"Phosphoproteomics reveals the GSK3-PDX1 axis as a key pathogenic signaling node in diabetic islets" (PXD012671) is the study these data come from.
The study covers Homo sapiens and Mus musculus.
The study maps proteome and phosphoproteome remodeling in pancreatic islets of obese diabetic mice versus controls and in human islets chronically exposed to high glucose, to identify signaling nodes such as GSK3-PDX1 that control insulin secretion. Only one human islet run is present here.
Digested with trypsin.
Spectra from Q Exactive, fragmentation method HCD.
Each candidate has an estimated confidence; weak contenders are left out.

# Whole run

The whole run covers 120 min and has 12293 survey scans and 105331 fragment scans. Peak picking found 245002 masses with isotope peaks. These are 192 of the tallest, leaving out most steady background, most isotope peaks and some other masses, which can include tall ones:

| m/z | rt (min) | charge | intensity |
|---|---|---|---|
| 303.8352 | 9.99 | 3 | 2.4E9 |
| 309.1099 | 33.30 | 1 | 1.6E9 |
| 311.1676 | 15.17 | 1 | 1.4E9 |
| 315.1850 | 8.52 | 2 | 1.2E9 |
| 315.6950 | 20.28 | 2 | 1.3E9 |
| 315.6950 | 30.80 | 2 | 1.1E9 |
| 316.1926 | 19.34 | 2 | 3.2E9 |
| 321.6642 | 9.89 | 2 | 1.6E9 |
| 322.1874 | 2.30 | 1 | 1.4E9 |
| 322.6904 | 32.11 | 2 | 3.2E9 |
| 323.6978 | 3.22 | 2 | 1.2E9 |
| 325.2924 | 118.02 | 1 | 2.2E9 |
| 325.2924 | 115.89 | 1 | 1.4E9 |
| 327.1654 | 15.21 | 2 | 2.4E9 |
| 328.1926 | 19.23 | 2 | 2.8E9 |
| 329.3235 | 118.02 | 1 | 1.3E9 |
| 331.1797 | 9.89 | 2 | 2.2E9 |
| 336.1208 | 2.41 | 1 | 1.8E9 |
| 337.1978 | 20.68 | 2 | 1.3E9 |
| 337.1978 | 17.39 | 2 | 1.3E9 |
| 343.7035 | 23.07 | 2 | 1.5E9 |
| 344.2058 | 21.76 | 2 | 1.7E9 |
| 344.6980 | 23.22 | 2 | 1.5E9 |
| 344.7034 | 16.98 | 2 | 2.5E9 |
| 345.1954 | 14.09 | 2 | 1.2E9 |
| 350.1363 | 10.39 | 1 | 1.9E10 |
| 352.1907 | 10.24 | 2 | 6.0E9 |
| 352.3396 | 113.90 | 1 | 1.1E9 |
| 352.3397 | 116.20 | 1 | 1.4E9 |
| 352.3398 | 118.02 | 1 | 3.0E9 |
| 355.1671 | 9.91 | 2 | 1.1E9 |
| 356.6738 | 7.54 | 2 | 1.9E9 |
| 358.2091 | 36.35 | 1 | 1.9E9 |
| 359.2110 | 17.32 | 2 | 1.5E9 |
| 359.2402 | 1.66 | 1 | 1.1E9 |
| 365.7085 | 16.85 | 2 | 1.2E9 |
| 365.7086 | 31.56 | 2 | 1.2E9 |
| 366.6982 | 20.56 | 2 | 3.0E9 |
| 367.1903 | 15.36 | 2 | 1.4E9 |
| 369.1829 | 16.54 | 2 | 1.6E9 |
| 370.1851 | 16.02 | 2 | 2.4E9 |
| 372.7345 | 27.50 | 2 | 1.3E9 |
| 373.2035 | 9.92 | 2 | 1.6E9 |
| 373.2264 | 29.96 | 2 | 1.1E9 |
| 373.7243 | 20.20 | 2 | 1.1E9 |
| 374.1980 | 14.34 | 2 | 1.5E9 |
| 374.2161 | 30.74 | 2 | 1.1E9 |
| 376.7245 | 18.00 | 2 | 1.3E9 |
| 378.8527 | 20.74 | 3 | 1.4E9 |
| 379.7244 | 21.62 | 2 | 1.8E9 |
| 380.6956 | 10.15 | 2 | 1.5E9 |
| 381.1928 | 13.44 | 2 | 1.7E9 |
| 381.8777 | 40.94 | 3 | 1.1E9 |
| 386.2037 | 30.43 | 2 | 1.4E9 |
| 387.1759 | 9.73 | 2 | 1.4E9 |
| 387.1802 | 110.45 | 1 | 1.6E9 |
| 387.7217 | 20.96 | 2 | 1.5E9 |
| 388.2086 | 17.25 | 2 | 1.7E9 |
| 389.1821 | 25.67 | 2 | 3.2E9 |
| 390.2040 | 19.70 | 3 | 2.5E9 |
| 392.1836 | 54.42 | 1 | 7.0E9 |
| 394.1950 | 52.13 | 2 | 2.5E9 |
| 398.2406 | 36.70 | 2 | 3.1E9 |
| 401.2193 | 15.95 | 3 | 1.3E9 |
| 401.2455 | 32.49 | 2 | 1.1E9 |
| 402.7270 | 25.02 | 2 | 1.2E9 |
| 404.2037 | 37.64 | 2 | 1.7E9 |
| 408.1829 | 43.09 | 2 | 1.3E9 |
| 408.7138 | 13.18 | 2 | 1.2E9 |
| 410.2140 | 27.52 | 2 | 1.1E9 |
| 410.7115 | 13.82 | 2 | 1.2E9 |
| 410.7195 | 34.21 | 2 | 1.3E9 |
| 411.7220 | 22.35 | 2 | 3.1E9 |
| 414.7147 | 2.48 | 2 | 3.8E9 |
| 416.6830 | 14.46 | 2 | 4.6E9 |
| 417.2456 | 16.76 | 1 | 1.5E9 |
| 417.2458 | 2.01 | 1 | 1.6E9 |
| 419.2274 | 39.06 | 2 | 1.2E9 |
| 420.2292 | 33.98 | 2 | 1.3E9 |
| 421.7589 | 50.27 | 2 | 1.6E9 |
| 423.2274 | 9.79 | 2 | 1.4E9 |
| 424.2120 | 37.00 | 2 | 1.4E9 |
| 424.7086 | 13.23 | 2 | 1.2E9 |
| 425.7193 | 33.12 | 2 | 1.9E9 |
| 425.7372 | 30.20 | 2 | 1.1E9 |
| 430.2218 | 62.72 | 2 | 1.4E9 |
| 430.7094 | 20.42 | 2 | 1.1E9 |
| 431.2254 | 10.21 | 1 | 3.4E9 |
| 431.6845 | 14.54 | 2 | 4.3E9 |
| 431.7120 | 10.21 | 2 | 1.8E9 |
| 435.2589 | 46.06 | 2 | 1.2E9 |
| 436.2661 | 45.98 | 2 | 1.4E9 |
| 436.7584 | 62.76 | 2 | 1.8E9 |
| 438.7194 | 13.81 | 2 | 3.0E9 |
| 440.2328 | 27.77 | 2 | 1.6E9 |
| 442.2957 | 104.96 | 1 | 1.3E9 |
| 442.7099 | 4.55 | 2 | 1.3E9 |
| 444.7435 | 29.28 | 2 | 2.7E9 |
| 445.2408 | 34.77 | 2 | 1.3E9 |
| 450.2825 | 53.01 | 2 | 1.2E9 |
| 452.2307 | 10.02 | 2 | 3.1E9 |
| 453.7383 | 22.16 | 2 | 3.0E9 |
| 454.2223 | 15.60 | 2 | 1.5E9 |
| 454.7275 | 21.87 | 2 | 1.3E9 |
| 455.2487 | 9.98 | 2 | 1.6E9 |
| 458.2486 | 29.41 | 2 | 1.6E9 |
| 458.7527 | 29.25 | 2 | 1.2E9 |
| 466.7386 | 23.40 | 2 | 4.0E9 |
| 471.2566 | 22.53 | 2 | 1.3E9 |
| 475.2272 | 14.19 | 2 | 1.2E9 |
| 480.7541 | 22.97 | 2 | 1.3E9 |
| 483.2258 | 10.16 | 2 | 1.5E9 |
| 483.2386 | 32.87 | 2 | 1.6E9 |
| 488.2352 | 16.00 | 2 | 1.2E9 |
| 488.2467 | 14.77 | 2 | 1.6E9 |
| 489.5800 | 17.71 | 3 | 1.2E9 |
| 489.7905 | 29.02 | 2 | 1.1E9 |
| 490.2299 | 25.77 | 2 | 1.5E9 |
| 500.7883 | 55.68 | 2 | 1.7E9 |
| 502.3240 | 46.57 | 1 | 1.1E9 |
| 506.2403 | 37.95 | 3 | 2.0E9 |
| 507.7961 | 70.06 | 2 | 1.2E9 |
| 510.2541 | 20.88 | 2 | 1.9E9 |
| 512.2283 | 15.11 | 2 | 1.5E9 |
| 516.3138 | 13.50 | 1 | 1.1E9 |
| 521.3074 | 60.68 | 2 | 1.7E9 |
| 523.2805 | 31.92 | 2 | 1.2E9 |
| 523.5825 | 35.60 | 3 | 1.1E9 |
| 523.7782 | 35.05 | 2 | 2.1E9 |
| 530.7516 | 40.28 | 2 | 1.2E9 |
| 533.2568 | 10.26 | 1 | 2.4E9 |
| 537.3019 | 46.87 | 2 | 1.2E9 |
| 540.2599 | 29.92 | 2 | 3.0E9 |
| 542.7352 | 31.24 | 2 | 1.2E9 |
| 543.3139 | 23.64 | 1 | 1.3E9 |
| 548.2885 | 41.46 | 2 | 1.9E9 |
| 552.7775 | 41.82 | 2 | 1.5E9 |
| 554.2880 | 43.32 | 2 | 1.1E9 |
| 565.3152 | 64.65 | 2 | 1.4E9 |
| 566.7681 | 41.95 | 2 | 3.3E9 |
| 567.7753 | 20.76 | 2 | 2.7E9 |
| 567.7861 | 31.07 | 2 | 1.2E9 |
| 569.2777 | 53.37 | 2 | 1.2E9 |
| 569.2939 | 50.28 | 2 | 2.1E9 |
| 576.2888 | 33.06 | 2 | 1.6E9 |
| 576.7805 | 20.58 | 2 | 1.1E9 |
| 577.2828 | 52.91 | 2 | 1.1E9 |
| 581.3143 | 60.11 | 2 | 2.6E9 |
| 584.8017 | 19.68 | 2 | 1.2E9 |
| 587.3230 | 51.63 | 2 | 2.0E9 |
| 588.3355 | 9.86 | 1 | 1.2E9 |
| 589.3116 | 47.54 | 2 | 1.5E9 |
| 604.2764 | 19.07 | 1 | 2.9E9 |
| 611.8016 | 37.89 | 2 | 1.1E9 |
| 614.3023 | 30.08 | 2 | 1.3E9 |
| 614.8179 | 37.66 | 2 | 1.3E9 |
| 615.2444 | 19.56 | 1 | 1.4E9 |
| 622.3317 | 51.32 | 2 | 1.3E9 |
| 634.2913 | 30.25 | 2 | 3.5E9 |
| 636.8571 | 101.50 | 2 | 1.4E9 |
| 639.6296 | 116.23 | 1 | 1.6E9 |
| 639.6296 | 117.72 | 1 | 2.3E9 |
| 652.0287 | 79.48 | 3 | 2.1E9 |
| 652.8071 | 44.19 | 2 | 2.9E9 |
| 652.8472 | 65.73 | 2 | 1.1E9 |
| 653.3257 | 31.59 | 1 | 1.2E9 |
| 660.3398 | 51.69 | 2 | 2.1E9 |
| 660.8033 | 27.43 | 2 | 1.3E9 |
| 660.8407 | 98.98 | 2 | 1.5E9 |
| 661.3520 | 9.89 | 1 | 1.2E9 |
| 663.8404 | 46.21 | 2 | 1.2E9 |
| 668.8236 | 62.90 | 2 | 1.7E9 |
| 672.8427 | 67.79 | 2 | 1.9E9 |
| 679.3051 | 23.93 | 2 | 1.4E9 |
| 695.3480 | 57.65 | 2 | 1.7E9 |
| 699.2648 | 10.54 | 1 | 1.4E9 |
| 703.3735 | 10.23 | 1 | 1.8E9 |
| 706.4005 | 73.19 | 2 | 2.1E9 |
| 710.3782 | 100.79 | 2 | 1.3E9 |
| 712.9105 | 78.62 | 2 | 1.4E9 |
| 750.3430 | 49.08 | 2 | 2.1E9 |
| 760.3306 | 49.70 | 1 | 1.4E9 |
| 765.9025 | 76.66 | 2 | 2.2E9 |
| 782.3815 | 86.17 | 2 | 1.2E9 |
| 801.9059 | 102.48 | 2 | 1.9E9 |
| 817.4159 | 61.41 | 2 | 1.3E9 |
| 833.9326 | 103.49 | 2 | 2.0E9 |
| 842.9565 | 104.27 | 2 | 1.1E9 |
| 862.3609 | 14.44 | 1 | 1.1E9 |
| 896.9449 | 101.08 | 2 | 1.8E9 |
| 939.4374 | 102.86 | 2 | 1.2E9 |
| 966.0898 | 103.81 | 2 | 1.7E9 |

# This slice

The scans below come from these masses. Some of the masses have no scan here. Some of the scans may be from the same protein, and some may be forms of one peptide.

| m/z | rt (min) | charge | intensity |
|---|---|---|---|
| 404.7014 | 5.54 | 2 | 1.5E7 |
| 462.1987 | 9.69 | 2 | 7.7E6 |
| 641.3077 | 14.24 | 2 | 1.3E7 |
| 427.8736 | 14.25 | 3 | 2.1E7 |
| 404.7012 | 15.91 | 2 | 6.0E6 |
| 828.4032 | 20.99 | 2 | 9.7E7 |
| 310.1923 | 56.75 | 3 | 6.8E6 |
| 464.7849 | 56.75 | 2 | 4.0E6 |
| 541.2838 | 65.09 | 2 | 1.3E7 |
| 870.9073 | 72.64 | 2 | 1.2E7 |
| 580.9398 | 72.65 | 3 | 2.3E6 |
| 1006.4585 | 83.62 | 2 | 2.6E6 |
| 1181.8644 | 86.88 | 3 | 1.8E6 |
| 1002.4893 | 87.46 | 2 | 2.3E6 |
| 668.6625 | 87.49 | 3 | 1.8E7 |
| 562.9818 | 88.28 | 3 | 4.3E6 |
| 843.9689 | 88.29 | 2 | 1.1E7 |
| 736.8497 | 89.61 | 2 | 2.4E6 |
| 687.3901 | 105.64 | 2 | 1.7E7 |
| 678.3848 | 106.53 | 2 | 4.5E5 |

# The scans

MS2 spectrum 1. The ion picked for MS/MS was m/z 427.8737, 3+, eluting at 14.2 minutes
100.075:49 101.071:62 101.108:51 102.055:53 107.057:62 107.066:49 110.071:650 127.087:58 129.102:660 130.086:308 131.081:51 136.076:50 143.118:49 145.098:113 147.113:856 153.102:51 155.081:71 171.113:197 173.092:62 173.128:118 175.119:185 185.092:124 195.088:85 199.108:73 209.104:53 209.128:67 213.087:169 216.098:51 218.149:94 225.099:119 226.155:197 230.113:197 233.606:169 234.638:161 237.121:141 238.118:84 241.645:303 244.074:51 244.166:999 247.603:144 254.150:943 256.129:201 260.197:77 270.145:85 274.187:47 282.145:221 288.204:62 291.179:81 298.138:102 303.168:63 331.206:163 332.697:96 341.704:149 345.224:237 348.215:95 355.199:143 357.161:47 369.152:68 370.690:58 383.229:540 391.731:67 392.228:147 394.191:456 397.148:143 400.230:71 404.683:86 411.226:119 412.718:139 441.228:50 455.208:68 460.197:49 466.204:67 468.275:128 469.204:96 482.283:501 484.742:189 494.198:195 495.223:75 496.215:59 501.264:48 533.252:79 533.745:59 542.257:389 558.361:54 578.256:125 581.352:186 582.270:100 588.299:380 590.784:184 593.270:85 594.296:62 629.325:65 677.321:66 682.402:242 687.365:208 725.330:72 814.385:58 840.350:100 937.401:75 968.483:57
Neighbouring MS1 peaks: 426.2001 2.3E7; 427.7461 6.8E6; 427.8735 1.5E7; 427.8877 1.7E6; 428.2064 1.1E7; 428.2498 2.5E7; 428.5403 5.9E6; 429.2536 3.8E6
Fragment ions: 147.11 -> y1 +K, 244.17 -> y2 +P, 501.26 -> y4 +QE, 588.30 -> y5 +S, 687.37 -> y6 +V, 412.72 -> y7^2 +H, 441.23 -> y8^2 +G, 968.48 -> y9 +S, 484.74 -> y9^2, 542.26 -> y10^2 +D, 590.78 -> y11^2 +P, 394.19 -> y11^3, 199.11 -> b2 +TP, 455.21 -> b9^2, 129.10 -> y1-H2O, 130.09 -> y1-NH3, 226.16 -> y2-H2O, 355.20 -> y3-H2O, 533.25 -> y10-H2O^2, 533.75 -> y10-NH3^2, 582.27 -> y11-NH3^2, 171.11 -> a2, 397.15 -> int(DSGH), 494.20 -> int(PDSGH), 593.27 -> int(PDSGHV), 101.07 -> immonium Q, 101.11 -> immonium K, 102.06 -> immonium E, 110.07 -> immonium H
Assignment: TPDSGHVSQEPK (prob. 99%)
From: Rap1 GTPase-activating protein 1 (RAP1GAP, P47736)

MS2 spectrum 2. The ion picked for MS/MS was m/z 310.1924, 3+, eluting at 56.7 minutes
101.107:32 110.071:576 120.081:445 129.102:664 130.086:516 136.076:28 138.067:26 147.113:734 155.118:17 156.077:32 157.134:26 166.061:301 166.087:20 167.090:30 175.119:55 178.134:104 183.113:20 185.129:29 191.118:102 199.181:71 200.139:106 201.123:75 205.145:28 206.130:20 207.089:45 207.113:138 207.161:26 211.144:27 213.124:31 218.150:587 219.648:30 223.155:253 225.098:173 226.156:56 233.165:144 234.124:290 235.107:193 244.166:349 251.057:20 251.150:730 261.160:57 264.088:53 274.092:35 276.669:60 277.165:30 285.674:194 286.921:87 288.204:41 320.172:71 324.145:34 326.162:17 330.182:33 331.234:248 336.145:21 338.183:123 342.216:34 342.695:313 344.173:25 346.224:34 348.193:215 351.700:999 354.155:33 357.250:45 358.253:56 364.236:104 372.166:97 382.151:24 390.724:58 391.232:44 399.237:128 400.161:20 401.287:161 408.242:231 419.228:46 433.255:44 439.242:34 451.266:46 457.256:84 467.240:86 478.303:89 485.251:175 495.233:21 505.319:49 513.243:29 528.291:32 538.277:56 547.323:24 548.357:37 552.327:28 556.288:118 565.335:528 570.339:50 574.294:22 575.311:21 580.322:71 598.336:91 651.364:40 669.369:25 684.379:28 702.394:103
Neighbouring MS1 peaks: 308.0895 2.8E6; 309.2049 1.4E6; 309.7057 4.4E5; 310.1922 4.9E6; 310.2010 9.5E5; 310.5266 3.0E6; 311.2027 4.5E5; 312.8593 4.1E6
Fragment ions: 147.11 -> y1 +K, 218.15 -> y2 +A, 331.23 -> y3 +L, 478.30 -> y4 +F, 565.34 -> y5 +S, 702.39 -> y6 +H, 351.70 -> y6^2, 408.24 -> y7^2 +L, 364.24 -> b3 +LLH, 451.27 -> b4 +S, 598.34 -> b5 +F, 129.10 -> y1-H2O, 130.09 -> y1-NH3, 200.14 -> y2-H2O, 201.12 -> y2-NH3, 547.32 -> y5-H2O, 684.38 -> y6-H2O, 342.70 -> y6-H2O^2, 399.24 -> y7-H2O^2, 346.22 -> b3-H2O, 433.26 -> b4-H2O, 580.32 -> b5-H2O, 199.18 -> a2, 570.34 -> a5, 157.13 -> int(LA-CO), 185.13 -> int(LA), 207.09 -> int(HS-H2O), 207.11 -> int(SF-CO), 223.16 -> int(LH-CO), 225.10 -> int(HS), 233.17 -> int(FL-CO), 235.11 -> int(SF), 251.15 -> int(LH), 261.16 -> int(FL), 320.17 -> int(LHS-H2O), 330.18 -> int(SFL-H2O), 338.18 -> int(LHS), 348.19 -> int(SFL), 354.16 -> int(HSF-H2O), 372.17 -> int(HSF), 419.23 -> int(SFLA), 485.25 -> int(LHSF), 101.11 -> immonium K, 110.07 -> immonium H, 120.08 -> immonium F
Assignment: LLHSFLAK (prob. 99%)
From: Acyl-coenzyme A thioesterase 9, mitochondrial (ACOT9, Q9Y305)

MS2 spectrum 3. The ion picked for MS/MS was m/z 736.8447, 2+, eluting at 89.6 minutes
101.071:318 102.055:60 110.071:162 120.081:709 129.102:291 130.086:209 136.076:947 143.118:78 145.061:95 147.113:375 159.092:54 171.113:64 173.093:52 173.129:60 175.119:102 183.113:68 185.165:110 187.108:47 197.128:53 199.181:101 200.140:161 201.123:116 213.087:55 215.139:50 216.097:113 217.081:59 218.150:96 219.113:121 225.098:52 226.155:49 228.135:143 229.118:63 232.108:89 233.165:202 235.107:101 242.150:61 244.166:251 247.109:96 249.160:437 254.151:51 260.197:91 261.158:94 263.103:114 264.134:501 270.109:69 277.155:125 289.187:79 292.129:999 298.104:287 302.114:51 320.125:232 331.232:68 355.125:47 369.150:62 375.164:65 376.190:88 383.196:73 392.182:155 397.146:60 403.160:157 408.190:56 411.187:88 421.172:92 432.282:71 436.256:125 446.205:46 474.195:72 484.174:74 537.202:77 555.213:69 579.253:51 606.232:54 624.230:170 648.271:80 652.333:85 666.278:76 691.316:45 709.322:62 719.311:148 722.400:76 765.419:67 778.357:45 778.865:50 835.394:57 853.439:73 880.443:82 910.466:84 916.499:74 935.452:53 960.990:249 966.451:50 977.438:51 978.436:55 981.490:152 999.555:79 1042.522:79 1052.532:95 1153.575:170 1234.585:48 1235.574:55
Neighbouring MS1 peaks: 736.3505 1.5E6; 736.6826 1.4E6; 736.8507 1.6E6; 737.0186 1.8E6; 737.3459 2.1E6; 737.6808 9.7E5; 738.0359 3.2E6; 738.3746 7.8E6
Fragment ions: 147.11 -> y1 +K, 218.15 -> y2 +A, 289.19 -> y3 +A, 436.26 -> y4 +F, 652.33 -> y6 +SE, 765.42 -> y7 +L, 880.44 -> y8 +D, 981.49 -> y9 +T, 1052.53 -> y10 +A, 1153.58 -> y11 +T, 320.13 -> b2 +[Carbamidomethyl]-DF, 421.17 -> b3 +T, 129.10 -> y1-H2O, 130.09 -> y1-NH3, 200.14 -> y2-H2O, 201.12 -> y2-NH3, 302.11 -> b2-H2O, 403.16 -> b3-H2O, 474.20 -> b4-H2O, 145.06 -> a1, 292.13 -> a2, 102.06 -> immonium E, 120.08 -> immonium F
Assignment: [Carbamidomethyl]-DFTATDLSEFAAK (prob. 35%); else anything else (prob. 65%)
From: 3-ketoacyl-CoA thiolase, mitochondrial (ACAA2, P42765), if the peptide is right

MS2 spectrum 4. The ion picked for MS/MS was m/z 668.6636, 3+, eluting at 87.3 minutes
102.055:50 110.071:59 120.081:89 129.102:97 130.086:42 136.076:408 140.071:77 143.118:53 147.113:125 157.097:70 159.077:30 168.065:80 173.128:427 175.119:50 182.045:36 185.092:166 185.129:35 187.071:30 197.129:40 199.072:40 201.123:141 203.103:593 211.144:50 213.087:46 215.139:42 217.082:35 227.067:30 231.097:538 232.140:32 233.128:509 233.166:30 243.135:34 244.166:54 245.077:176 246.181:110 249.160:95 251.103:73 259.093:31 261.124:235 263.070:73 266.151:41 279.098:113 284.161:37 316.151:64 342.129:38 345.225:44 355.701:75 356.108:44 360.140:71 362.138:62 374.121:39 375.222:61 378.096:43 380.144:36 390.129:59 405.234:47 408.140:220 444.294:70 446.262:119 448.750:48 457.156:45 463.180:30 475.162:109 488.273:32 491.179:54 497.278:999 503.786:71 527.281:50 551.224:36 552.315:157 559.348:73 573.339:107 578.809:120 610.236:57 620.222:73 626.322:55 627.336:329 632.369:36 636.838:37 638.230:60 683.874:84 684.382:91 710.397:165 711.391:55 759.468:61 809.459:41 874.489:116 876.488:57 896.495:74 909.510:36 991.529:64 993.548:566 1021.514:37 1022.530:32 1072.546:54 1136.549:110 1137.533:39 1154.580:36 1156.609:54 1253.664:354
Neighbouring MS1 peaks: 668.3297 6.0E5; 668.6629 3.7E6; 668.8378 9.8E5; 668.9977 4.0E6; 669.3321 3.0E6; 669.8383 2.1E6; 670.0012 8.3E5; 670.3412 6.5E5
Fragment ions: 175.12 -> y1 +R, 232.14 -> y2 +G, 345.23 -> y3 +L, 444.29 -> y4 +V, 573.34 -> y5 +E, 710.40 -> y6 +H, 355.70 -> y6^2, 809.46 -> y7 +V, 405.23 -> y7^2, 896.50 -> y8 +S, 448.75 -> y8^2, 993.55 -> y9 +P, 497.28 -> y9^2, 1156.61 -> y10 +Y, 578.81 -> y10^2, 1253.66 -> y11 +P, 627.34 -> y11^2, 683.87 -> y12^2 +I, 231.10 -> b2 +TE, 360.14 -> b3 +E, 475.16 -> b4 +D, 638.23 -> b5 +Y, 488.27 -> y9-H2O^2, 213.09 -> b2-H2O, 342.13 -> b3-H2O, 457.16 -> b4-H2O, 620.22 -> b5-H2O, 203.10 -> a2, 610.24 -> a5, 157.10 -> int(PS-CO), 185.09 -> int(PS), 211.14 -> int(IP), 217.08 -> int(ED-CO), 227.07 -> int(ED-H2O), 233.13 -> int(PY-CO), 245.08 -> int(ED), 251.10 -> int(DY-CO), 259.09 -> int(EE), 261.12 -> int(PY), 266.15 -> int(PSV-H2O), 279.10 -> int(DY), 284.16 -> int(PSV), 356.11 -> int(EED-H2O), 374.12 -> int(EED), 390.13 -> int(EDY-H2O), 408.14 -> int(EDY), 102.06 -> immonium E, 110.07 -> immonium H, 136.08 -> immonium Y, 684.38 -> y12^2 M+1
Assignment: TEEDYIPYPSVHEVLGR (prob. 99%)
From: Rap1 GTPase-activating protein 1 (RAP1GAP, P47736)
Looks chimeric with: SLDM[Oxidation]DSIIAEVK/2 at m/z 668.84, with 147.11 -> y1, 201.12 -> b2, 246.18 -> y2, 316.15 -> b3, 375.22 -> y3, 446.26 -> y4, 559.35 -> y5, 874.49 -> y8, 1136.55 -> y10

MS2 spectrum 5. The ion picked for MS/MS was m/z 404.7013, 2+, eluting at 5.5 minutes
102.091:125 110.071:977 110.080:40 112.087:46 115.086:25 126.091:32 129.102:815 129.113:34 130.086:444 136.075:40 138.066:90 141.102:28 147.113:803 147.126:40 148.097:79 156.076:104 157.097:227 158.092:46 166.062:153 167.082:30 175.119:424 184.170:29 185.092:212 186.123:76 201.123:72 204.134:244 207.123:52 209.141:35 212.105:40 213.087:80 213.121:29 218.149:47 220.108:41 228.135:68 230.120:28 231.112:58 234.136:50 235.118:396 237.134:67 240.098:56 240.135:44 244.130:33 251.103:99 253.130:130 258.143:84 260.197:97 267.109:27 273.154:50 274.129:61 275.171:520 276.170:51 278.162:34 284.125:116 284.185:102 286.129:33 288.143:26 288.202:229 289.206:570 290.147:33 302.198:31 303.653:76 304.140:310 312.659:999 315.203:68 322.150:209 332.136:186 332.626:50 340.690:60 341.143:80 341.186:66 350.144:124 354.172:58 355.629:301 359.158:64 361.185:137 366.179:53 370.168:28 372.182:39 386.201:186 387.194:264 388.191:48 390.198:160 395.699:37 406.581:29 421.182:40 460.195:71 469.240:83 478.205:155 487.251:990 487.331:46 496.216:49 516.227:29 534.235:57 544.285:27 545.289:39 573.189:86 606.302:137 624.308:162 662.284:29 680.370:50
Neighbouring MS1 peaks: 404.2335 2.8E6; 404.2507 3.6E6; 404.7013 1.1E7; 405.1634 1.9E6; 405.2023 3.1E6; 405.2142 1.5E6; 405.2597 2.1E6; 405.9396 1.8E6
Fragment ions: 147.11 -> y1 +K, 204.13 -> y2 +G, 275.17 -> y3 +A, 390.20 -> y4 +D, 487.25 -> y5 +P, 244.13 -> y5^2, 624.31 -> y6 +H, 312.66 -> y6^2, 361.19 -> y7^2 +P, 185.09 -> b2 +SP, 322.15 -> b3 +H, 534.24 -> b5 +PD, 662.28 -> b7 +AG, 129.10 -> y1-H2O, 130.09 -> y1-NH3, 186.12 -> y2-H2O, 258.14 -> y3-NH3, 469.24 -> y5-H2O, 606.30 -> y6-H2O, 303.65 -> y6-H2O^2, 167.08 -> b2-H2O, 304.14 -> b3-H2O, 157.10 -> a2, 395.70 -> parent-H2O^2, 207.12 -> int(PH-CO), 213.09 -> int(PD), 235.12 -> int(PH), 284.13 -> int(PDA), 341.14 -> int(PDAG), 350.14 -> int(HPD), 421.18 -> int(HPDA), 110.07 -> immonium H
Assignment: SPHPDAGK (prob. 99%)
From: Rap1 GTPase-activating protein 1 (RAP1GAP, P47736)

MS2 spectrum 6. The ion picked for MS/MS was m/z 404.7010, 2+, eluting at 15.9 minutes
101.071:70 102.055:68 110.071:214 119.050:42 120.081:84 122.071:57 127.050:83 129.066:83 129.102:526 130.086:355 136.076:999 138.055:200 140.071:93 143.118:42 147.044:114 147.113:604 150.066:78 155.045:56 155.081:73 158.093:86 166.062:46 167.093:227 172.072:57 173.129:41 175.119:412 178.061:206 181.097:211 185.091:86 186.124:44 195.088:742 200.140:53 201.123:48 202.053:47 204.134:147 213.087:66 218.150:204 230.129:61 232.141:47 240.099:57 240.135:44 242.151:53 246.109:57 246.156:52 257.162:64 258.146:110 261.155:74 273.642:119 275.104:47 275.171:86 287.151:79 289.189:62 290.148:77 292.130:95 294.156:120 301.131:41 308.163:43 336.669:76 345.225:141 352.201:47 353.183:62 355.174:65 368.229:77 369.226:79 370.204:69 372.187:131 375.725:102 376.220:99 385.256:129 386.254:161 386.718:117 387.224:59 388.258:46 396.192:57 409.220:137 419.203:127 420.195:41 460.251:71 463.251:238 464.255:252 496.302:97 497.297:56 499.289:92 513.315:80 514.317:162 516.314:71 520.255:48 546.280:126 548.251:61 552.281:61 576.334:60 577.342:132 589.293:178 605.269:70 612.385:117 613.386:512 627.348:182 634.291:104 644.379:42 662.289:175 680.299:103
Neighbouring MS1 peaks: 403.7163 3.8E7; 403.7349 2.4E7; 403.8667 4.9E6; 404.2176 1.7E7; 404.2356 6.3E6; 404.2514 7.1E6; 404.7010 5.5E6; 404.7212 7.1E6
Same precursor as scan 5, but 10 min later. The peaks in common include that scan's b2, b7, y1, y2 and y3.
Fragment ions: 147.11 -> y1 +K, 204.13 -> y2 +G, 275.17 -> y3 +A, 185.09 -> b2 +SP, 419.20 -> b4 +HP, 605.27 -> b6 +DA, 662.29 -> b7 +G, 129.10 -> y1-H2O, 130.09 -> y1-NH3, 186.12 -> y2-H2O, 257.16 -> y3-H2O, 258.15 -> y3-NH3, 372.19 -> y4-H2O, 294.16 -> a3, 634.29 -> a7, 396.19 -> parent-NH3^2, 110.07 -> immonium H
Assignment: SPHPDAGK (prob. 90%)
From: Rap1 GTPase-activating protein 1 (RAP1GAP, P47736)

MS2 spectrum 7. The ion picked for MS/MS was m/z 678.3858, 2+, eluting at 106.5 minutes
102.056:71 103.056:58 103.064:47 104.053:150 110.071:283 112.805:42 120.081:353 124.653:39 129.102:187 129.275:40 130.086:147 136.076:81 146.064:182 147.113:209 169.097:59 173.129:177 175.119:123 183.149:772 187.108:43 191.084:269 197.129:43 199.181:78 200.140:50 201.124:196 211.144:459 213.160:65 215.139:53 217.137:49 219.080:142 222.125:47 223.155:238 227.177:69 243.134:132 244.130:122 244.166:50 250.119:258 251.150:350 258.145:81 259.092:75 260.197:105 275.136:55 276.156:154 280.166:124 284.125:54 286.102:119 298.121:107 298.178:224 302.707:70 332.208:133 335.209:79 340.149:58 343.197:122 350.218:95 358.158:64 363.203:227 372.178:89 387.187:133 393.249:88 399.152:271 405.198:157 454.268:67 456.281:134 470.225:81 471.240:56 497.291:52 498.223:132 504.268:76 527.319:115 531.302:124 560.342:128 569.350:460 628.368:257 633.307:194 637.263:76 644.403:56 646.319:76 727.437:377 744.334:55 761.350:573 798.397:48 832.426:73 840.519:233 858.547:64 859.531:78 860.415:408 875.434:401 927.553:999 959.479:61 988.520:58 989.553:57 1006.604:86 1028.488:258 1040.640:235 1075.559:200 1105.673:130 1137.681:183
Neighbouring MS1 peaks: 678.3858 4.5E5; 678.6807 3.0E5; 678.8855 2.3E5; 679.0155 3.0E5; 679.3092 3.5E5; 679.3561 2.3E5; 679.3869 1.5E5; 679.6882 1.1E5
Fragment ions: 147.11 -> y1 +K, 244.13 -> y2 +D[Dehydrated], 343.20 -> y3 +V, 456.28 -> y4 +L, 527.32 -> y5 +A, 628.37 -> y6 +T, 727.44 -> y7 +V, 840.52 -> y8 +I, 927.55 -> y9 +S, 1040.64 -> y10 +L, 1137.68 -> y11 +P, 569.35 -> y11^2, 219.08 -> b2 +MS, 129.10 -> y1-H2O, 130.09 -> y1-NH3, 560.34 -> y11-H2O^2, 298.12 -> b3-H2O, 191.08 -> a2, 280.17 -> int(SPL-H2O), 298.18 -> int(SPL), 104.05 -> immonium M
Assignment: MSPLSIVTALVD[Dehydrated]K (prob. 90%)
From: Acyl-coenzyme A thioesterase 9, mitochondrial (ACOT9, Q9Y305)

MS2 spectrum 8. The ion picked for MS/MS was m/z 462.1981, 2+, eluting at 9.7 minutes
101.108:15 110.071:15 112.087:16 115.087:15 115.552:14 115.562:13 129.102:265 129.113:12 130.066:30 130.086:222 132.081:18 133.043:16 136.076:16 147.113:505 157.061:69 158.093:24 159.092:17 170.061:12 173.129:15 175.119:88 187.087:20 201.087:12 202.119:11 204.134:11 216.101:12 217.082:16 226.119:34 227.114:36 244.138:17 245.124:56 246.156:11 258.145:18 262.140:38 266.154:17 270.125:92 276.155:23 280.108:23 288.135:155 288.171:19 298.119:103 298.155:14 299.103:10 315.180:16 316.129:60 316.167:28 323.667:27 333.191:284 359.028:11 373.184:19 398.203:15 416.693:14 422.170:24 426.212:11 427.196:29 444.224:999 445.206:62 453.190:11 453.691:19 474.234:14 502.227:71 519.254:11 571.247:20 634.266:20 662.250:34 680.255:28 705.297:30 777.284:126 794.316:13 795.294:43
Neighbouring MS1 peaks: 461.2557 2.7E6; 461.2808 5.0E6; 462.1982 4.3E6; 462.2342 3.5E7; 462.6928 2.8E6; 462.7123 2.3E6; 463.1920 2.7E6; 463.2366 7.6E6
Fragment ions: 147.11 -> y1 +K, 262.14 -> y2 +D, 422.17 -> y3 +C[Carbamidomethyl], 680.26 -> y5 +EE, 244.14 -> b2 +SR, 373.18 -> b3 +E, 502.23 -> b4 +E, 662.25 -> b5 +C[Carbamidomethyl], 777.28 -> b6 +D, 129.10 -> y1-H2O, 130.09 -> y1-NH3, 227.11 -> b2-NH3, 474.23 -> a4, 634.27 -> a5, 453.19 -> parent-H2O^2, 101.11 -> immonium K, 112.09 -> immonium R-NH3, 129.11 -> immonium R, 133.04 -> immonium C(cam)
Assignment: SREEC[Carbamidomethyl]DK (prob. 95%)
From: 3-ketoacyl-CoA thiolase, mitochondrial (ACAA2, P42765)

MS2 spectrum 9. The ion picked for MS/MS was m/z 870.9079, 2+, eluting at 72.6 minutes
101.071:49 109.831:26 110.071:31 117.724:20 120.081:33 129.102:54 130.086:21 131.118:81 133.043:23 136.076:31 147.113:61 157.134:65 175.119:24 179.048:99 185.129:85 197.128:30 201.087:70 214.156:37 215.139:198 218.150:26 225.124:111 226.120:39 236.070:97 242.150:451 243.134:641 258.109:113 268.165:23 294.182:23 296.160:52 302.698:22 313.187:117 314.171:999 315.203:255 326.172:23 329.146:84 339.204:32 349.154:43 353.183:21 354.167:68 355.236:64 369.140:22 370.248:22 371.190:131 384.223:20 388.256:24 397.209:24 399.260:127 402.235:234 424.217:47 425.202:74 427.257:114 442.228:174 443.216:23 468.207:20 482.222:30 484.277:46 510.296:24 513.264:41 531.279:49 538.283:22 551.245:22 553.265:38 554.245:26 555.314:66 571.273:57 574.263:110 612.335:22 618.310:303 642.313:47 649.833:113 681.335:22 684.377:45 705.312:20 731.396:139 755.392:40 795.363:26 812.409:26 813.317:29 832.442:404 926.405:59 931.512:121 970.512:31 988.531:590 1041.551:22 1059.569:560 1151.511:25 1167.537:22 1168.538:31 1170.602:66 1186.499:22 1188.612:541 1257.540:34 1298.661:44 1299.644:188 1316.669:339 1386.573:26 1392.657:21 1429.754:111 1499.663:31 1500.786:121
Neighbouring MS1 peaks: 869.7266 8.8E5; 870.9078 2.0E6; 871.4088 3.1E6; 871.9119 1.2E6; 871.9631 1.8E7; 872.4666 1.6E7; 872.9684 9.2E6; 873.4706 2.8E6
Fragment ions: 179.05 -> y1 +C[Carbamidomethyl], 236.07 -> y2 +G, 349.15 -> y3 +L, 574.26 -> y5 +PQ, 705.31 -> y6 +M, 1186.50 -> y10, 1257.54 -> y11 +A, 1386.57 -> y12 +E, 1499.66 -> y13 +L, 242.15 -> b2 +IQ, 355.24 -> b3 +L, 484.28 -> b4 +E, 555.31 -> b5 +A, 1167.54 -> b10, 1392.66 -> b12 +PQ, 225.12 -> b2-NH3, 538.28 -> b5-NH3, 214.16 -> a2, 101.07 -> immonium Q, 110.07 -> immonium H, 133.04 -> immonium C(cam), 1168.54 -> b10 M+1
Assignment: IQLEASEQHMPQLGC[Carbamidomethyl] (prob. 90%)
From: Rap1 GTPase-activating protein 1 (RAP1GAP, P47736)

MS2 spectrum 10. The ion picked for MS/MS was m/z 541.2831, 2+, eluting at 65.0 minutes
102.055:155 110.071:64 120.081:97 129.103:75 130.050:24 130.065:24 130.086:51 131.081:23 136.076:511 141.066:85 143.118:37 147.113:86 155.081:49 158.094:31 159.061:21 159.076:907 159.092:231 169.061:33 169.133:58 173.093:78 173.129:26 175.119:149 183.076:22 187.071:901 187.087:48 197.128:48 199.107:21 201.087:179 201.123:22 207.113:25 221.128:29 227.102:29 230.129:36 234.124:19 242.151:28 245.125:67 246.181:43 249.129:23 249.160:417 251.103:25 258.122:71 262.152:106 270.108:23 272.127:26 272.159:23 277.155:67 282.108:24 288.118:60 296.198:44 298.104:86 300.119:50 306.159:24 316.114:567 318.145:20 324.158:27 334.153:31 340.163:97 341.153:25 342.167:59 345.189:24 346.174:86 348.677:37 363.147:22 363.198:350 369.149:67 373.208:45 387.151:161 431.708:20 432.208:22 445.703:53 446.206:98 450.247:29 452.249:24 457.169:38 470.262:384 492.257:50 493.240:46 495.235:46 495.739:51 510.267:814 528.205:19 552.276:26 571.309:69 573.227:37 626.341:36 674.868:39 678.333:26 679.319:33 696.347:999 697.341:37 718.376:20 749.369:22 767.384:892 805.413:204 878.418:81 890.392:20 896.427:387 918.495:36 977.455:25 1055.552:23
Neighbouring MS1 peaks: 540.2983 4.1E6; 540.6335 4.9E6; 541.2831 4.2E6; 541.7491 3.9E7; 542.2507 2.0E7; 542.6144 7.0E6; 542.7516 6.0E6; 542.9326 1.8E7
Fragment ions: 147.11 -> y1 +K, 373.21 -> y3 +PE, 470.26 -> y4 +P, 571.31 -> y5 +T, 718.38 -> y6 +F, 805.41 -> y7 +S, 918.50 -> y8 +L, 277.16 -> b2 +YL, 129.10 -> y1-H2O, 130.09 -> y1-NH3, 452.25 -> y4-H2O, 346.17 -> b3-H2O, 493.24 -> b4-H2O, 249.16 -> a2, 102.06 -> immonium E, 120.08 -> immonium F, 136.08 -> immonium Y
Assignment: YLSFTPPEK (prob. 99%)
From: Serine/threonine-protein kinase PAK 2 (PAK2, Q13177)
Looks chimeric with: DAEAWFTSR/2 at m/z 541.75, with 175.12 -> y1, 187.07 -> b2, 262.15 -> y2, 316.11 -> b3, 363.20 -> y3, 387.15 -> b4, 510.27 -> y4, 573.23 -> b5, 696.35 -> y5, 767.38 -> y6, 896.43 -> y7

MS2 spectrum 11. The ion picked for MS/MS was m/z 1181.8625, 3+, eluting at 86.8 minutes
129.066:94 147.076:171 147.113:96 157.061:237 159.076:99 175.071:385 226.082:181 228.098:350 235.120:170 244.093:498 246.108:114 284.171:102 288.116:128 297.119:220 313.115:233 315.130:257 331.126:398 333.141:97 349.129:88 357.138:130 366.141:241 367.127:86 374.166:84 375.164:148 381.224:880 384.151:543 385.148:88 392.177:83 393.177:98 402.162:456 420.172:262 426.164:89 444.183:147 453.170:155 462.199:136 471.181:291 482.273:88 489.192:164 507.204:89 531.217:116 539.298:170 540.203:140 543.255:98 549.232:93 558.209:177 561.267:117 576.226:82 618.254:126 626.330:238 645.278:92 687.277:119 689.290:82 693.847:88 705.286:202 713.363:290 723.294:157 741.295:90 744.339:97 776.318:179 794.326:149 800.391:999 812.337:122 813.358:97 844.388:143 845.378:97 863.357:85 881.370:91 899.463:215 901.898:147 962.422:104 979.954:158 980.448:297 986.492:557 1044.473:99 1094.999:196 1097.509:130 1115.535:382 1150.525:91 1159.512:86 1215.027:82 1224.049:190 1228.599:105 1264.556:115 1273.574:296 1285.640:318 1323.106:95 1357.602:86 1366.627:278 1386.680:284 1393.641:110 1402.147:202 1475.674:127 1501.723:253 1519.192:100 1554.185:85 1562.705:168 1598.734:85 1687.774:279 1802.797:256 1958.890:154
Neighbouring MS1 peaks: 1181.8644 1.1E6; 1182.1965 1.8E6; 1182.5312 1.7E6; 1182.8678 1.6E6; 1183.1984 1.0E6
Fragment ions: 147.11 -> y1 +K, 284.17 -> y2 +H, 381.22 -> y3 +P, 482.27 -> y4 +T, 539.30 -> y5 +G, 626.33 -> y6 +S, 713.36 -> y7 +S, 800.39 -> y8 +S, 899.46 -> y9 +V, 986.49 -> y10 +S, 1115.54 -> y11 +E, 1285.64 -> y13 +GL, 1386.68 -> y14 +T, 693.85 -> y14^2, 1501.72 -> y15 +D, 1687.77 -> y17 +GE, 844.39 -> y17^2, 1802.80 -> y18 +D, 901.90 -> y18^2, 1958.89 -> y20 +GV, 979.95 -> y20^2, 1044.47 -> y21^2 +E, 1095.00 -> y22^2 +T, 1159.51 -> y23^2 +E, 1224.05 -> y24^2 +E, 1273.57 -> y25^2 +V, 1323.11 -> y26^2 +V, 1366.63 -> y27^2 +S, 1402.15 -> y28^2 +A, 1475.67 -> y29^2 +F, 1519.19 -> y30^2 +S, 1562.71 -> y31^2 +S, 175.07 -> b2 +SS, 420.17 -> b5 +SSA, 507.20 -> b6 +S, 741.30 -> b8 +SF, 812.34 -> b9 +A, 1097.51 -> b12 +SVV, 1150.53 -> y23-H2O^2, 1215.03 -> y24-H2O^2, 1264.56 -> y25-H2O^2, 1357.60 -> y27-H2O^2, 1393.64 -> y28-NH3^2, 1554.19 -> y31-NH3^2, 157.06 -> b2-H2O, 244.09 -> b3-H2O, 331.13 -> b4-H2O, 402.16 -> b5-H2O, 489.19 -> b6-H2O, 576.23 -> b7-H2O, 723.29 -> b8-H2O, 794.33 -> b9-H2O, 881.37 -> b10-H2O, 147.08 -> a2, 392.18 -> a5, 159.08 -> int(SA), 228.10 -> int(SSA-H2O), 235.12 -> int(PH), 246.11 -> int(SSA), 333.14 -> int(SSSA), 393.18 -> int(ASSF), 980.45 -> y20^2 M+1
Assignment: SSSSASSFASVVEETEGVDGEDTGLESVSSSGTPHK (prob. 99%)
From: Rap1 GTPase-activating protein 1 (RAP1GAP, P47736)

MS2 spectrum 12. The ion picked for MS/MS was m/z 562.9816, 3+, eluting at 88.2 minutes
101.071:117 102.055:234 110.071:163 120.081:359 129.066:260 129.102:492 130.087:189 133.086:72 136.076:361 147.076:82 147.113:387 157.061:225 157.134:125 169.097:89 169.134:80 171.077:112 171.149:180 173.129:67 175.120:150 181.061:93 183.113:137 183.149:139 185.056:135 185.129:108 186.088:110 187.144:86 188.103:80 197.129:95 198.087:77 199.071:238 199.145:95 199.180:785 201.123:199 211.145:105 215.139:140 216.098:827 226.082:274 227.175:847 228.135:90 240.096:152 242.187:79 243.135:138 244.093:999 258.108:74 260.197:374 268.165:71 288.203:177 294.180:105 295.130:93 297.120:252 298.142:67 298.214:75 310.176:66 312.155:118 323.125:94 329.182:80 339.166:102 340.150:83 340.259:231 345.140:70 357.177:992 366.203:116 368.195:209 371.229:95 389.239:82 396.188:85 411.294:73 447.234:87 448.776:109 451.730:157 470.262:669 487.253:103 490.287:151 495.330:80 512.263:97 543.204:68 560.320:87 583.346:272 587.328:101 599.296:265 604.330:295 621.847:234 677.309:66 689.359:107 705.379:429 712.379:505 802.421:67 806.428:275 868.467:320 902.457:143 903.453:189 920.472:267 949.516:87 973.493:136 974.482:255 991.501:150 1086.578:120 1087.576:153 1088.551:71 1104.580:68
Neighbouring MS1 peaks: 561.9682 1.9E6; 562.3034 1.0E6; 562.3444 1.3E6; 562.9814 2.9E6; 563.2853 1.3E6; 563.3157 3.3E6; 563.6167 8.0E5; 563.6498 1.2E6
Fragment ions: 147.11 -> y1 +K, 260.20 -> y2 +L, 389.24 -> y3 +E, 490.29 -> y4 +T, 604.33 -> y5 +N, 705.38 -> y6 +T, 806.43 -> y7 +T, 920.47 -> y8 +N, 991.50 -> y9 +A, 244.09 -> b2 +NE, 357.18 -> b3 +I, 470.26 -> b4 +I, 583.35 -> b5 +I, 129.10 -> y1-H2O, 130.09 -> y1-NH3, 242.19 -> y2-H2O, 371.23 -> y3-H2O, 902.46 -> y8-H2O, 451.73 -> y8-H2O^2, 973.49 -> y9-H2O, 974.48 -> y9-NH3, 487.25 -> y9-H2O^2, 1086.58 -> y10-H2O, 226.08 -> b2-H2O, 339.17 -> b3-H2O, 340.15 -> b3-NH3, 216.10 -> a2, 329.18 -> a3, 157.13 -> int(LA-CO), 185.13 -> int(LA), 186.09 -> int(AN), 199.18 -> int(II-CO), 215.14 -> int(EI-CO), 227.18 -> int(II), 243.14 -> int(EI), 298.21 -> int(ILA), 340.26 -> int(III), 345.14 -> int(NTE), 411.29 -> int(IILA), 102.06 -> immonium E, 1087.58 -> y10-H2O M+1
Assignment: NEIIILANTTNTELK (prob. 99%)
From: Twinfilin-1 (TWF1, Q12792)

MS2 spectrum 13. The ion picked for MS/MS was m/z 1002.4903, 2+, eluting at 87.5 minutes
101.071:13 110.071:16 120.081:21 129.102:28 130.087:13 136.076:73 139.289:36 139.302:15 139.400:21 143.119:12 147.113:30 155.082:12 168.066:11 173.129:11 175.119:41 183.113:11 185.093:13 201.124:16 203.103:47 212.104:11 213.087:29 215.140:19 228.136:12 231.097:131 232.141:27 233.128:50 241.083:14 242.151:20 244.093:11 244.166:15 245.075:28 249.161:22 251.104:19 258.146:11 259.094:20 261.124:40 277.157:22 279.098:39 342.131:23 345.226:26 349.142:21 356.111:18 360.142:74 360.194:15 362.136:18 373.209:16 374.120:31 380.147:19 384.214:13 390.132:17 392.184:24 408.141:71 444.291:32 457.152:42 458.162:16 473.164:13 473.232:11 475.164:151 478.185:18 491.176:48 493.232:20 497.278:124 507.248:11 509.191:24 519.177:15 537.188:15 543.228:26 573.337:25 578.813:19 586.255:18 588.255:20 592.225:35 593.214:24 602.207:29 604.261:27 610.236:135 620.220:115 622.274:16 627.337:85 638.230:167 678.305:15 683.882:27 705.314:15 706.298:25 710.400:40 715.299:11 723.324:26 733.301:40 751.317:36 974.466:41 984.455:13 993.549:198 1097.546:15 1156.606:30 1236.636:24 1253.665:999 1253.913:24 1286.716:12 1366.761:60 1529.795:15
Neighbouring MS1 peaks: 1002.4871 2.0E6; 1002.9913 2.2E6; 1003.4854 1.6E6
Same neutral mass as scan 4, in a different charge state and at about the same time. Shared peaks include that scan's y6, y9, y9^2, y10, y10^2, y11, y11^2 and y12^2.
Fragment ions: 175.12 -> y1 +R, 232.14 -> y2 +G, 345.23 -> y3 +L, 444.29 -> y4 +V, 573.34 -> y5 +E, 710.40 -> y6 +H, 993.55 -> y9 +PSV, 497.28 -> y9^2, 1156.61 -> y10 +Y, 578.81 -> y10^2, 1253.67 -> y11 +P, 627.34 -> y11^2, 1366.76 -> y12 +I, 683.88 -> y12^2, 1529.80 -> y13 +Y, 231.10 -> b2 +TE, 360.14 -> b3 +E, 475.16 -> b4 +D, 638.23 -> b5 +Y, 751.32 -> b6 +I, 1236.64 -> y11-NH3, 213.09 -> b2-H2O, 342.13 -> b3-H2O, 457.15 -> b4-H2O, 620.22 -> b5-H2O, 733.30 -> b6-H2O, 203.10 -> a2, 610.24 -> a5, 723.32 -> a6, 185.09 -> int(PS), 233.13 -> int(PY-CO), 241.08 -> int(EE-H2O), 245.08 -> int(ED), 249.16 -> int(YI-CO), 251.10 -> int(DY-CO), 259.09 -> int(EE), 261.12 -> int(PY), 277.16 -> int(YI), 279.10 -> int(DY), 356.11 -> int(EED-H2O), 374.12 -> int(EED), 390.13 -> int(EDY-H2O), 392.18 -> int(DYI), 408.14 -> int(EDY), 110.07 -> immonium H, 136.08 -> immonium Y
Assignment: TEEDYIPYPSVHEVLGR (prob. 99%)
From: Rap1 GTPase-activating protein 1 (RAP1GAP, P47736)

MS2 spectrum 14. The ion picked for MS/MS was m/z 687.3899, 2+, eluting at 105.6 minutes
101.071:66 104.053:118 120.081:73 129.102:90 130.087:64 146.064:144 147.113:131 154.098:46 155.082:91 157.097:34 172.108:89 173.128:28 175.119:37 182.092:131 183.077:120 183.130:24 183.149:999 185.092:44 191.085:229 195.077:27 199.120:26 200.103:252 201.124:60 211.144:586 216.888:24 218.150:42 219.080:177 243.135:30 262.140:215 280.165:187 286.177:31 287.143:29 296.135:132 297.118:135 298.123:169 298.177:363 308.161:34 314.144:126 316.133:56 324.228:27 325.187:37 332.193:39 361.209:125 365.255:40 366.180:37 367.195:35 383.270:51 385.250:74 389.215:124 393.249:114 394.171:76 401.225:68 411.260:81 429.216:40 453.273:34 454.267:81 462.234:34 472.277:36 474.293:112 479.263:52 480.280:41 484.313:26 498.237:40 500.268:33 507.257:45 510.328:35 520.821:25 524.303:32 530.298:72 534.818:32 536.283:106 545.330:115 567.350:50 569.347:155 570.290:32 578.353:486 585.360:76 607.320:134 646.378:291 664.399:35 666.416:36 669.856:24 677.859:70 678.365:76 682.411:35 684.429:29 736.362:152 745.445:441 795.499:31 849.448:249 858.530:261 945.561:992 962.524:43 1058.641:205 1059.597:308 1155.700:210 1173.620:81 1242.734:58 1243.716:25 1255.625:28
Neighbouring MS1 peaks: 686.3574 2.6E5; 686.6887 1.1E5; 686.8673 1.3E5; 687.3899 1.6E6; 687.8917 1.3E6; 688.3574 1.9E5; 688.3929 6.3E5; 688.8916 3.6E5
Relative to scan 7, the neutral mass is about 18.01 Da heavier. The peaks in common include that scan's b2 and y1. Shifted by that mass: scan 7's y2 to 262.14, y3 to 361.21, y4 to 474.29, y5 to 545.33, y6 to 646.38.
Fragment ions: 147.11 -> y1 +K, 262.14 -> y2 +D, 361.21 -> y3 +V, 474.29 -> y4 +L, 545.33 -> y5 +A, 646.38 -> y6 +T, 745.45 -> y7 +V, 858.53 -> y8 +I, 945.56 -> y9 +S, 1058.64 -> y10 +L, 1155.70 -> y11 +P, 578.35 -> y11^2, 1242.73 -> y12 +S, 219.08 -> b2 +MS, 316.13 -> b3 +P, 429.22 -> b4 +L, 129.10 -> y1-H2O, 130.09 -> y1-NH3, 520.82 -> y10-H2O^2, 569.35 -> y11-H2O^2, 298.12 -> b3-H2O, 498.24 -> b5-H2O, 191.09 -> a2, 280.17 -> int(SPL-H2O), 286.18 -> int(TAL), 298.18 -> int(SPL), 411.26 -> int(PLSI), 510.33 -> int(PLSIV), 104.05 -> immonium M
Assignment: MSPLSIVTALVDK (prob. 99%)
From: Acyl-coenzyme A thioesterase 9, mitochondrial (ACOT9, Q9Y305)

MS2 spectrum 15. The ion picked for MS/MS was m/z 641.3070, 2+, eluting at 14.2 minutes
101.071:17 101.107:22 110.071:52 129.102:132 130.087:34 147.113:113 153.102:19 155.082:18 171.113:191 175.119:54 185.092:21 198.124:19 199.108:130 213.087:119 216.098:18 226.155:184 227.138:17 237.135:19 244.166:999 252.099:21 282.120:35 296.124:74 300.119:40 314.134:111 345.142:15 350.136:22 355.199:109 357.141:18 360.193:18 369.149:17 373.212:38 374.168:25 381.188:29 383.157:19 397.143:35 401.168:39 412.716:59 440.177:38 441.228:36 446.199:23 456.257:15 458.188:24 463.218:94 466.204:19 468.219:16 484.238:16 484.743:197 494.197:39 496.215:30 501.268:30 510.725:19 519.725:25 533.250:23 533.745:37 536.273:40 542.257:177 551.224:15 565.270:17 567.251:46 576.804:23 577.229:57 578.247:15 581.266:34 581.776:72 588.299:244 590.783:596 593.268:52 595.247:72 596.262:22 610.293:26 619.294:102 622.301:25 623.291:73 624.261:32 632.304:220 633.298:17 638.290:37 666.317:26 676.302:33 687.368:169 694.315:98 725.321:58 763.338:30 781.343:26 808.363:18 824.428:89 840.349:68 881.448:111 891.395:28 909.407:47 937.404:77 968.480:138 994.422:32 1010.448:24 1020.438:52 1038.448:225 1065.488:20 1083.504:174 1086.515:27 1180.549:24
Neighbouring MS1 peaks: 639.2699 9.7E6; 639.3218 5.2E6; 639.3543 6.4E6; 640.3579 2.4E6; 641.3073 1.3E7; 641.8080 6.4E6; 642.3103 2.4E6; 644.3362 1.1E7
Same neutral mass as scan 1, in a different charge state and at about the same time. The peaks in common include that scan's y5, y6, y7^2, y8^2, y9, y9^2, y10^2 and y11^2.
Fragment ions: 147.11 -> y1 +K, 244.17 -> y2 +P, 373.21 -> y3 +E, 501.27 -> y4 +Q, 588.30 -> y5 +S, 687.37 -> y6 +V, 824.43 -> y7 +H, 412.72 -> y7^2, 881.45 -> y8 +G, 441.23 -> y8^2, 968.48 -> y9 +S, 484.74 -> y9^2, 1083.50 -> y10 +D, 542.26 -> y10^2, 1180.55 -> y11 +P, 590.78 -> y11^2, 199.11 -> b2 +TP, 314.13 -> b3 +D, 401.17 -> b4 +S, 458.19 -> b5 +G, 595.25 -> b6 +H, 694.32 -> b7 +V, 781.34 -> b8 +S, 909.41 -> b9 +Q, 1038.45 -> b10 +E, 519.73 -> b10^2, 129.10 -> y1-H2O, 130.09 -> y1-NH3, 226.16 -> y2-H2O, 227.14 -> y2-NH3, 355.20 -> y3-H2O, 484.24 -> y4-NH3, 1065.49 -> y10-H2O, 533.25 -> y10-H2O^2, 533.75 -> y10-NH3^2, 581.78 -> y11-H2O^2, 296.12 -> b3-H2O, 383.16 -> b4-H2O, 440.18 -> b5-H2O, 676.30 -> b7-H2O, 763.34 -> b8-H2O, 891.40 -> b9-H2O, 446.20 -> b9-H2O^2, 1020.44 -> b10-H2O, 510.73 -> b10-H2O^2, 171.11 -> a2, 567.25 -> a6, 666.32 -> a7, 1010.45 -> a10, 632.30 -> parent-H2O^2, 185.09 -> int(PD-CO), 213.09 -> int(PD), 216.10 -> int(SQ), 237.14 -> int(HV), 282.12 -> int(SGH), 300.12 -> int(PDS), 345.14 -> int(SQE), 357.14 -> int(PDSG), 381.19 -> int(SGHV), 494.20 -> int(PDSGH), 593.27 -> int(PDSGHV), 101.07 -> immonium Q, 101.11 -> immonium K, 110.07 -> immonium H
Assignment: TPDSGHVSQEPK (prob. 99%)
From: Rap1 GTPase-activating protein 1 (RAP1GAP, P47736)

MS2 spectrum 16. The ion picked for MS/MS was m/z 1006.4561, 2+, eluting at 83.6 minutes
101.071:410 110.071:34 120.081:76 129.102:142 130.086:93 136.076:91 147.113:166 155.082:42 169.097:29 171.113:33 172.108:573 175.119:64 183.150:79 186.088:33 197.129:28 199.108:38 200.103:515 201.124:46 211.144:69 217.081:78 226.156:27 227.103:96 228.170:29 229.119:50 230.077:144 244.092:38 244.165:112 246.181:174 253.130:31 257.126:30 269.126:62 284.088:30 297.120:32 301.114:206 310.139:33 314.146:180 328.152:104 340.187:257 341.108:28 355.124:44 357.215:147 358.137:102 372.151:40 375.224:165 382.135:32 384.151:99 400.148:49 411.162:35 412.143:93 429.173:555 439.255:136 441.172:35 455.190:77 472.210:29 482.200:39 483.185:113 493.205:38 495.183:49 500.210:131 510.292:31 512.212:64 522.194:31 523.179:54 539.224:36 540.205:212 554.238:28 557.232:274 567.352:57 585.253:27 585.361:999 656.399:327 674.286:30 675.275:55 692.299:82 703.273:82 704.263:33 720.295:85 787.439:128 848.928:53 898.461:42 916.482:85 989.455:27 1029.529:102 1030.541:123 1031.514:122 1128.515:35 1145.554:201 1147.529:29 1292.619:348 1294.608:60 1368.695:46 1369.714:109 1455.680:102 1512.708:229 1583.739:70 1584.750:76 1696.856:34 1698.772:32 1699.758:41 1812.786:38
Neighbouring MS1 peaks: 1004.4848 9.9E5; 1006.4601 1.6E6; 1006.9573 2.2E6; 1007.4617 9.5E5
Fragment ions: 147.11 -> y1 +K, 246.18 -> y2 +V, 375.22 -> y3 +E, 585.36 -> y5 +PI, 656.40 -> y6 +A, 787.44 -> y7 +M, 916.48 -> y8 +E, 1031.51 -> y9 +D, 1145.55 -> y10 +N, 1292.62 -> y11 +F, 1455.68 -> y12 +Y, 1512.71 -> y13 +G, 1583.74 -> y14 +A, 1698.77 -> y15 +D, 200.10 -> b2 +[Carbamidomethyl]-AA, 314.15 -> b3 +N, 429.17 -> b4 +D, 500.21 -> b5 +A, 557.23 -> b6 +G, 720.30 -> b7 +Y, 129.10 -> y1-H2O, 130.09 -> y1-NH3, 228.17 -> y2-H2O, 357.22 -> y3-H2O, 567.35 -> y5-H2O, 1128.52 -> y10-NH3, 297.12 -> b3-NH3, 411.16 -> b4-H2O, 412.14 -> b4-NH3, 482.20 -> b5-H2O, 483.19 -> b5-NH3, 539.22 -> b6-H2O, 540.21 -> b6-NH3, 703.27 -> b7-NH3, 101.07 -> a1, 172.11 -> a2, 692.30 -> a7, 169.10 -> int(AP), 183.15 -> int(PI-CO), 186.09 -> int(AN), 201.12 -> int(EV-CO), 211.14 -> int(PI), 229.12 -> int(EV), 230.08 -> int(ND), 244.09 -> int(DAG), 301.11 -> int(AND), 340.19 -> int(PIE), 358.14 -> int(NDAG), 372.15 -> int(ANDA), 439.26 -> int(PIEV), 120.08 -> immonium F, 136.08 -> immonium Y, 1584.75 -> y14 M+1
Assignment: [Carbamidomethyl]-AANDAGYFNDEMAPIEVK (prob. 30%); else anything else (prob. 70%)
From: 3-ketoacyl-CoA thiolase, mitochondrial (ACAA2, P42765), if the peptide is right

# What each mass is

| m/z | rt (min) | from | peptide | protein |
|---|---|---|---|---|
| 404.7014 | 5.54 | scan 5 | SPHPDAGK | RAP1GAP |
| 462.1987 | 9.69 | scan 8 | SREEC[Carbamidomethyl]DK | ACAA2 |
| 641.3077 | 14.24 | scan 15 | TPDSGHVSQEPK | RAP1GAP |
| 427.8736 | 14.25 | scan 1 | TPDSGHVSQEPK | RAP1GAP |
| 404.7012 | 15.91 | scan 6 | SPHPDAGK | RAP1GAP |
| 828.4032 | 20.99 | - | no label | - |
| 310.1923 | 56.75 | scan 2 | LLHSFLAK | ACOT9 |
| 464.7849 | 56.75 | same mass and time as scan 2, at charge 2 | LLHSFLAK | ACOT9 |
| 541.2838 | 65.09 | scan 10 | YLSFTPPEK | PAK2 |
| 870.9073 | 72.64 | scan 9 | IQLEASEQHMPQLGC[Carbamidomethyl] | RAP1GAP |
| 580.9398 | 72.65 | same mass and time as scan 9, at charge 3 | IQLEASEQHMPQLGC[Carbamidomethyl] | RAP1GAP |
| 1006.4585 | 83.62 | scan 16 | [Carbamidomethyl]-AANDAGYFNDEMAPIEVK (only a guess) | ACAA2, if the peptide is right |
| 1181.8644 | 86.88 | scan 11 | SSSSASSFASVVEETEGVDGEDTGLESVSSSGTPHK | RAP1GAP |
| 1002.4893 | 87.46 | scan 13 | TEEDYIPYPSVHEVLGR | RAP1GAP |
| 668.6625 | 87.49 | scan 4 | TEEDYIPYPSVHEVLGR | RAP1GAP |
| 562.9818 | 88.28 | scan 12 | NEIIILANTTNTELK | TWF1 |
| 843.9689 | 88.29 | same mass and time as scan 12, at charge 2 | NEIIILANTTNTELK | TWF1 |
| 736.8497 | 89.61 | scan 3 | [Carbamidomethyl]-DFTATDLSEFAAK (only a guess) | ACAA2, if the peptide is right |
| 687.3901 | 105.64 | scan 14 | MSPLSIVTALVDK | ACOT9 |
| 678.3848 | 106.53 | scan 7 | MSPLSIVTALVD[Dehydrated]K | ACOT9 |

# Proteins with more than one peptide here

- Scans 1, 4, 5, 6, 9, 11, 13 and 15: 5 peptides of Rap1 GTPase-activating protein 1 (RAP1GAP, P47736). These scans cover residues 23-39, 522-533, 568-603, 631-638 and 649-663 of its 663 residues.
- Scans 2, 7 and 14: 2 peptides of Acyl-coenzyme A thioesterase 9, mitochondrial (ACOT9, Q9Y305). These scans cover residues 66-73 and 139-151 of its 439 residues.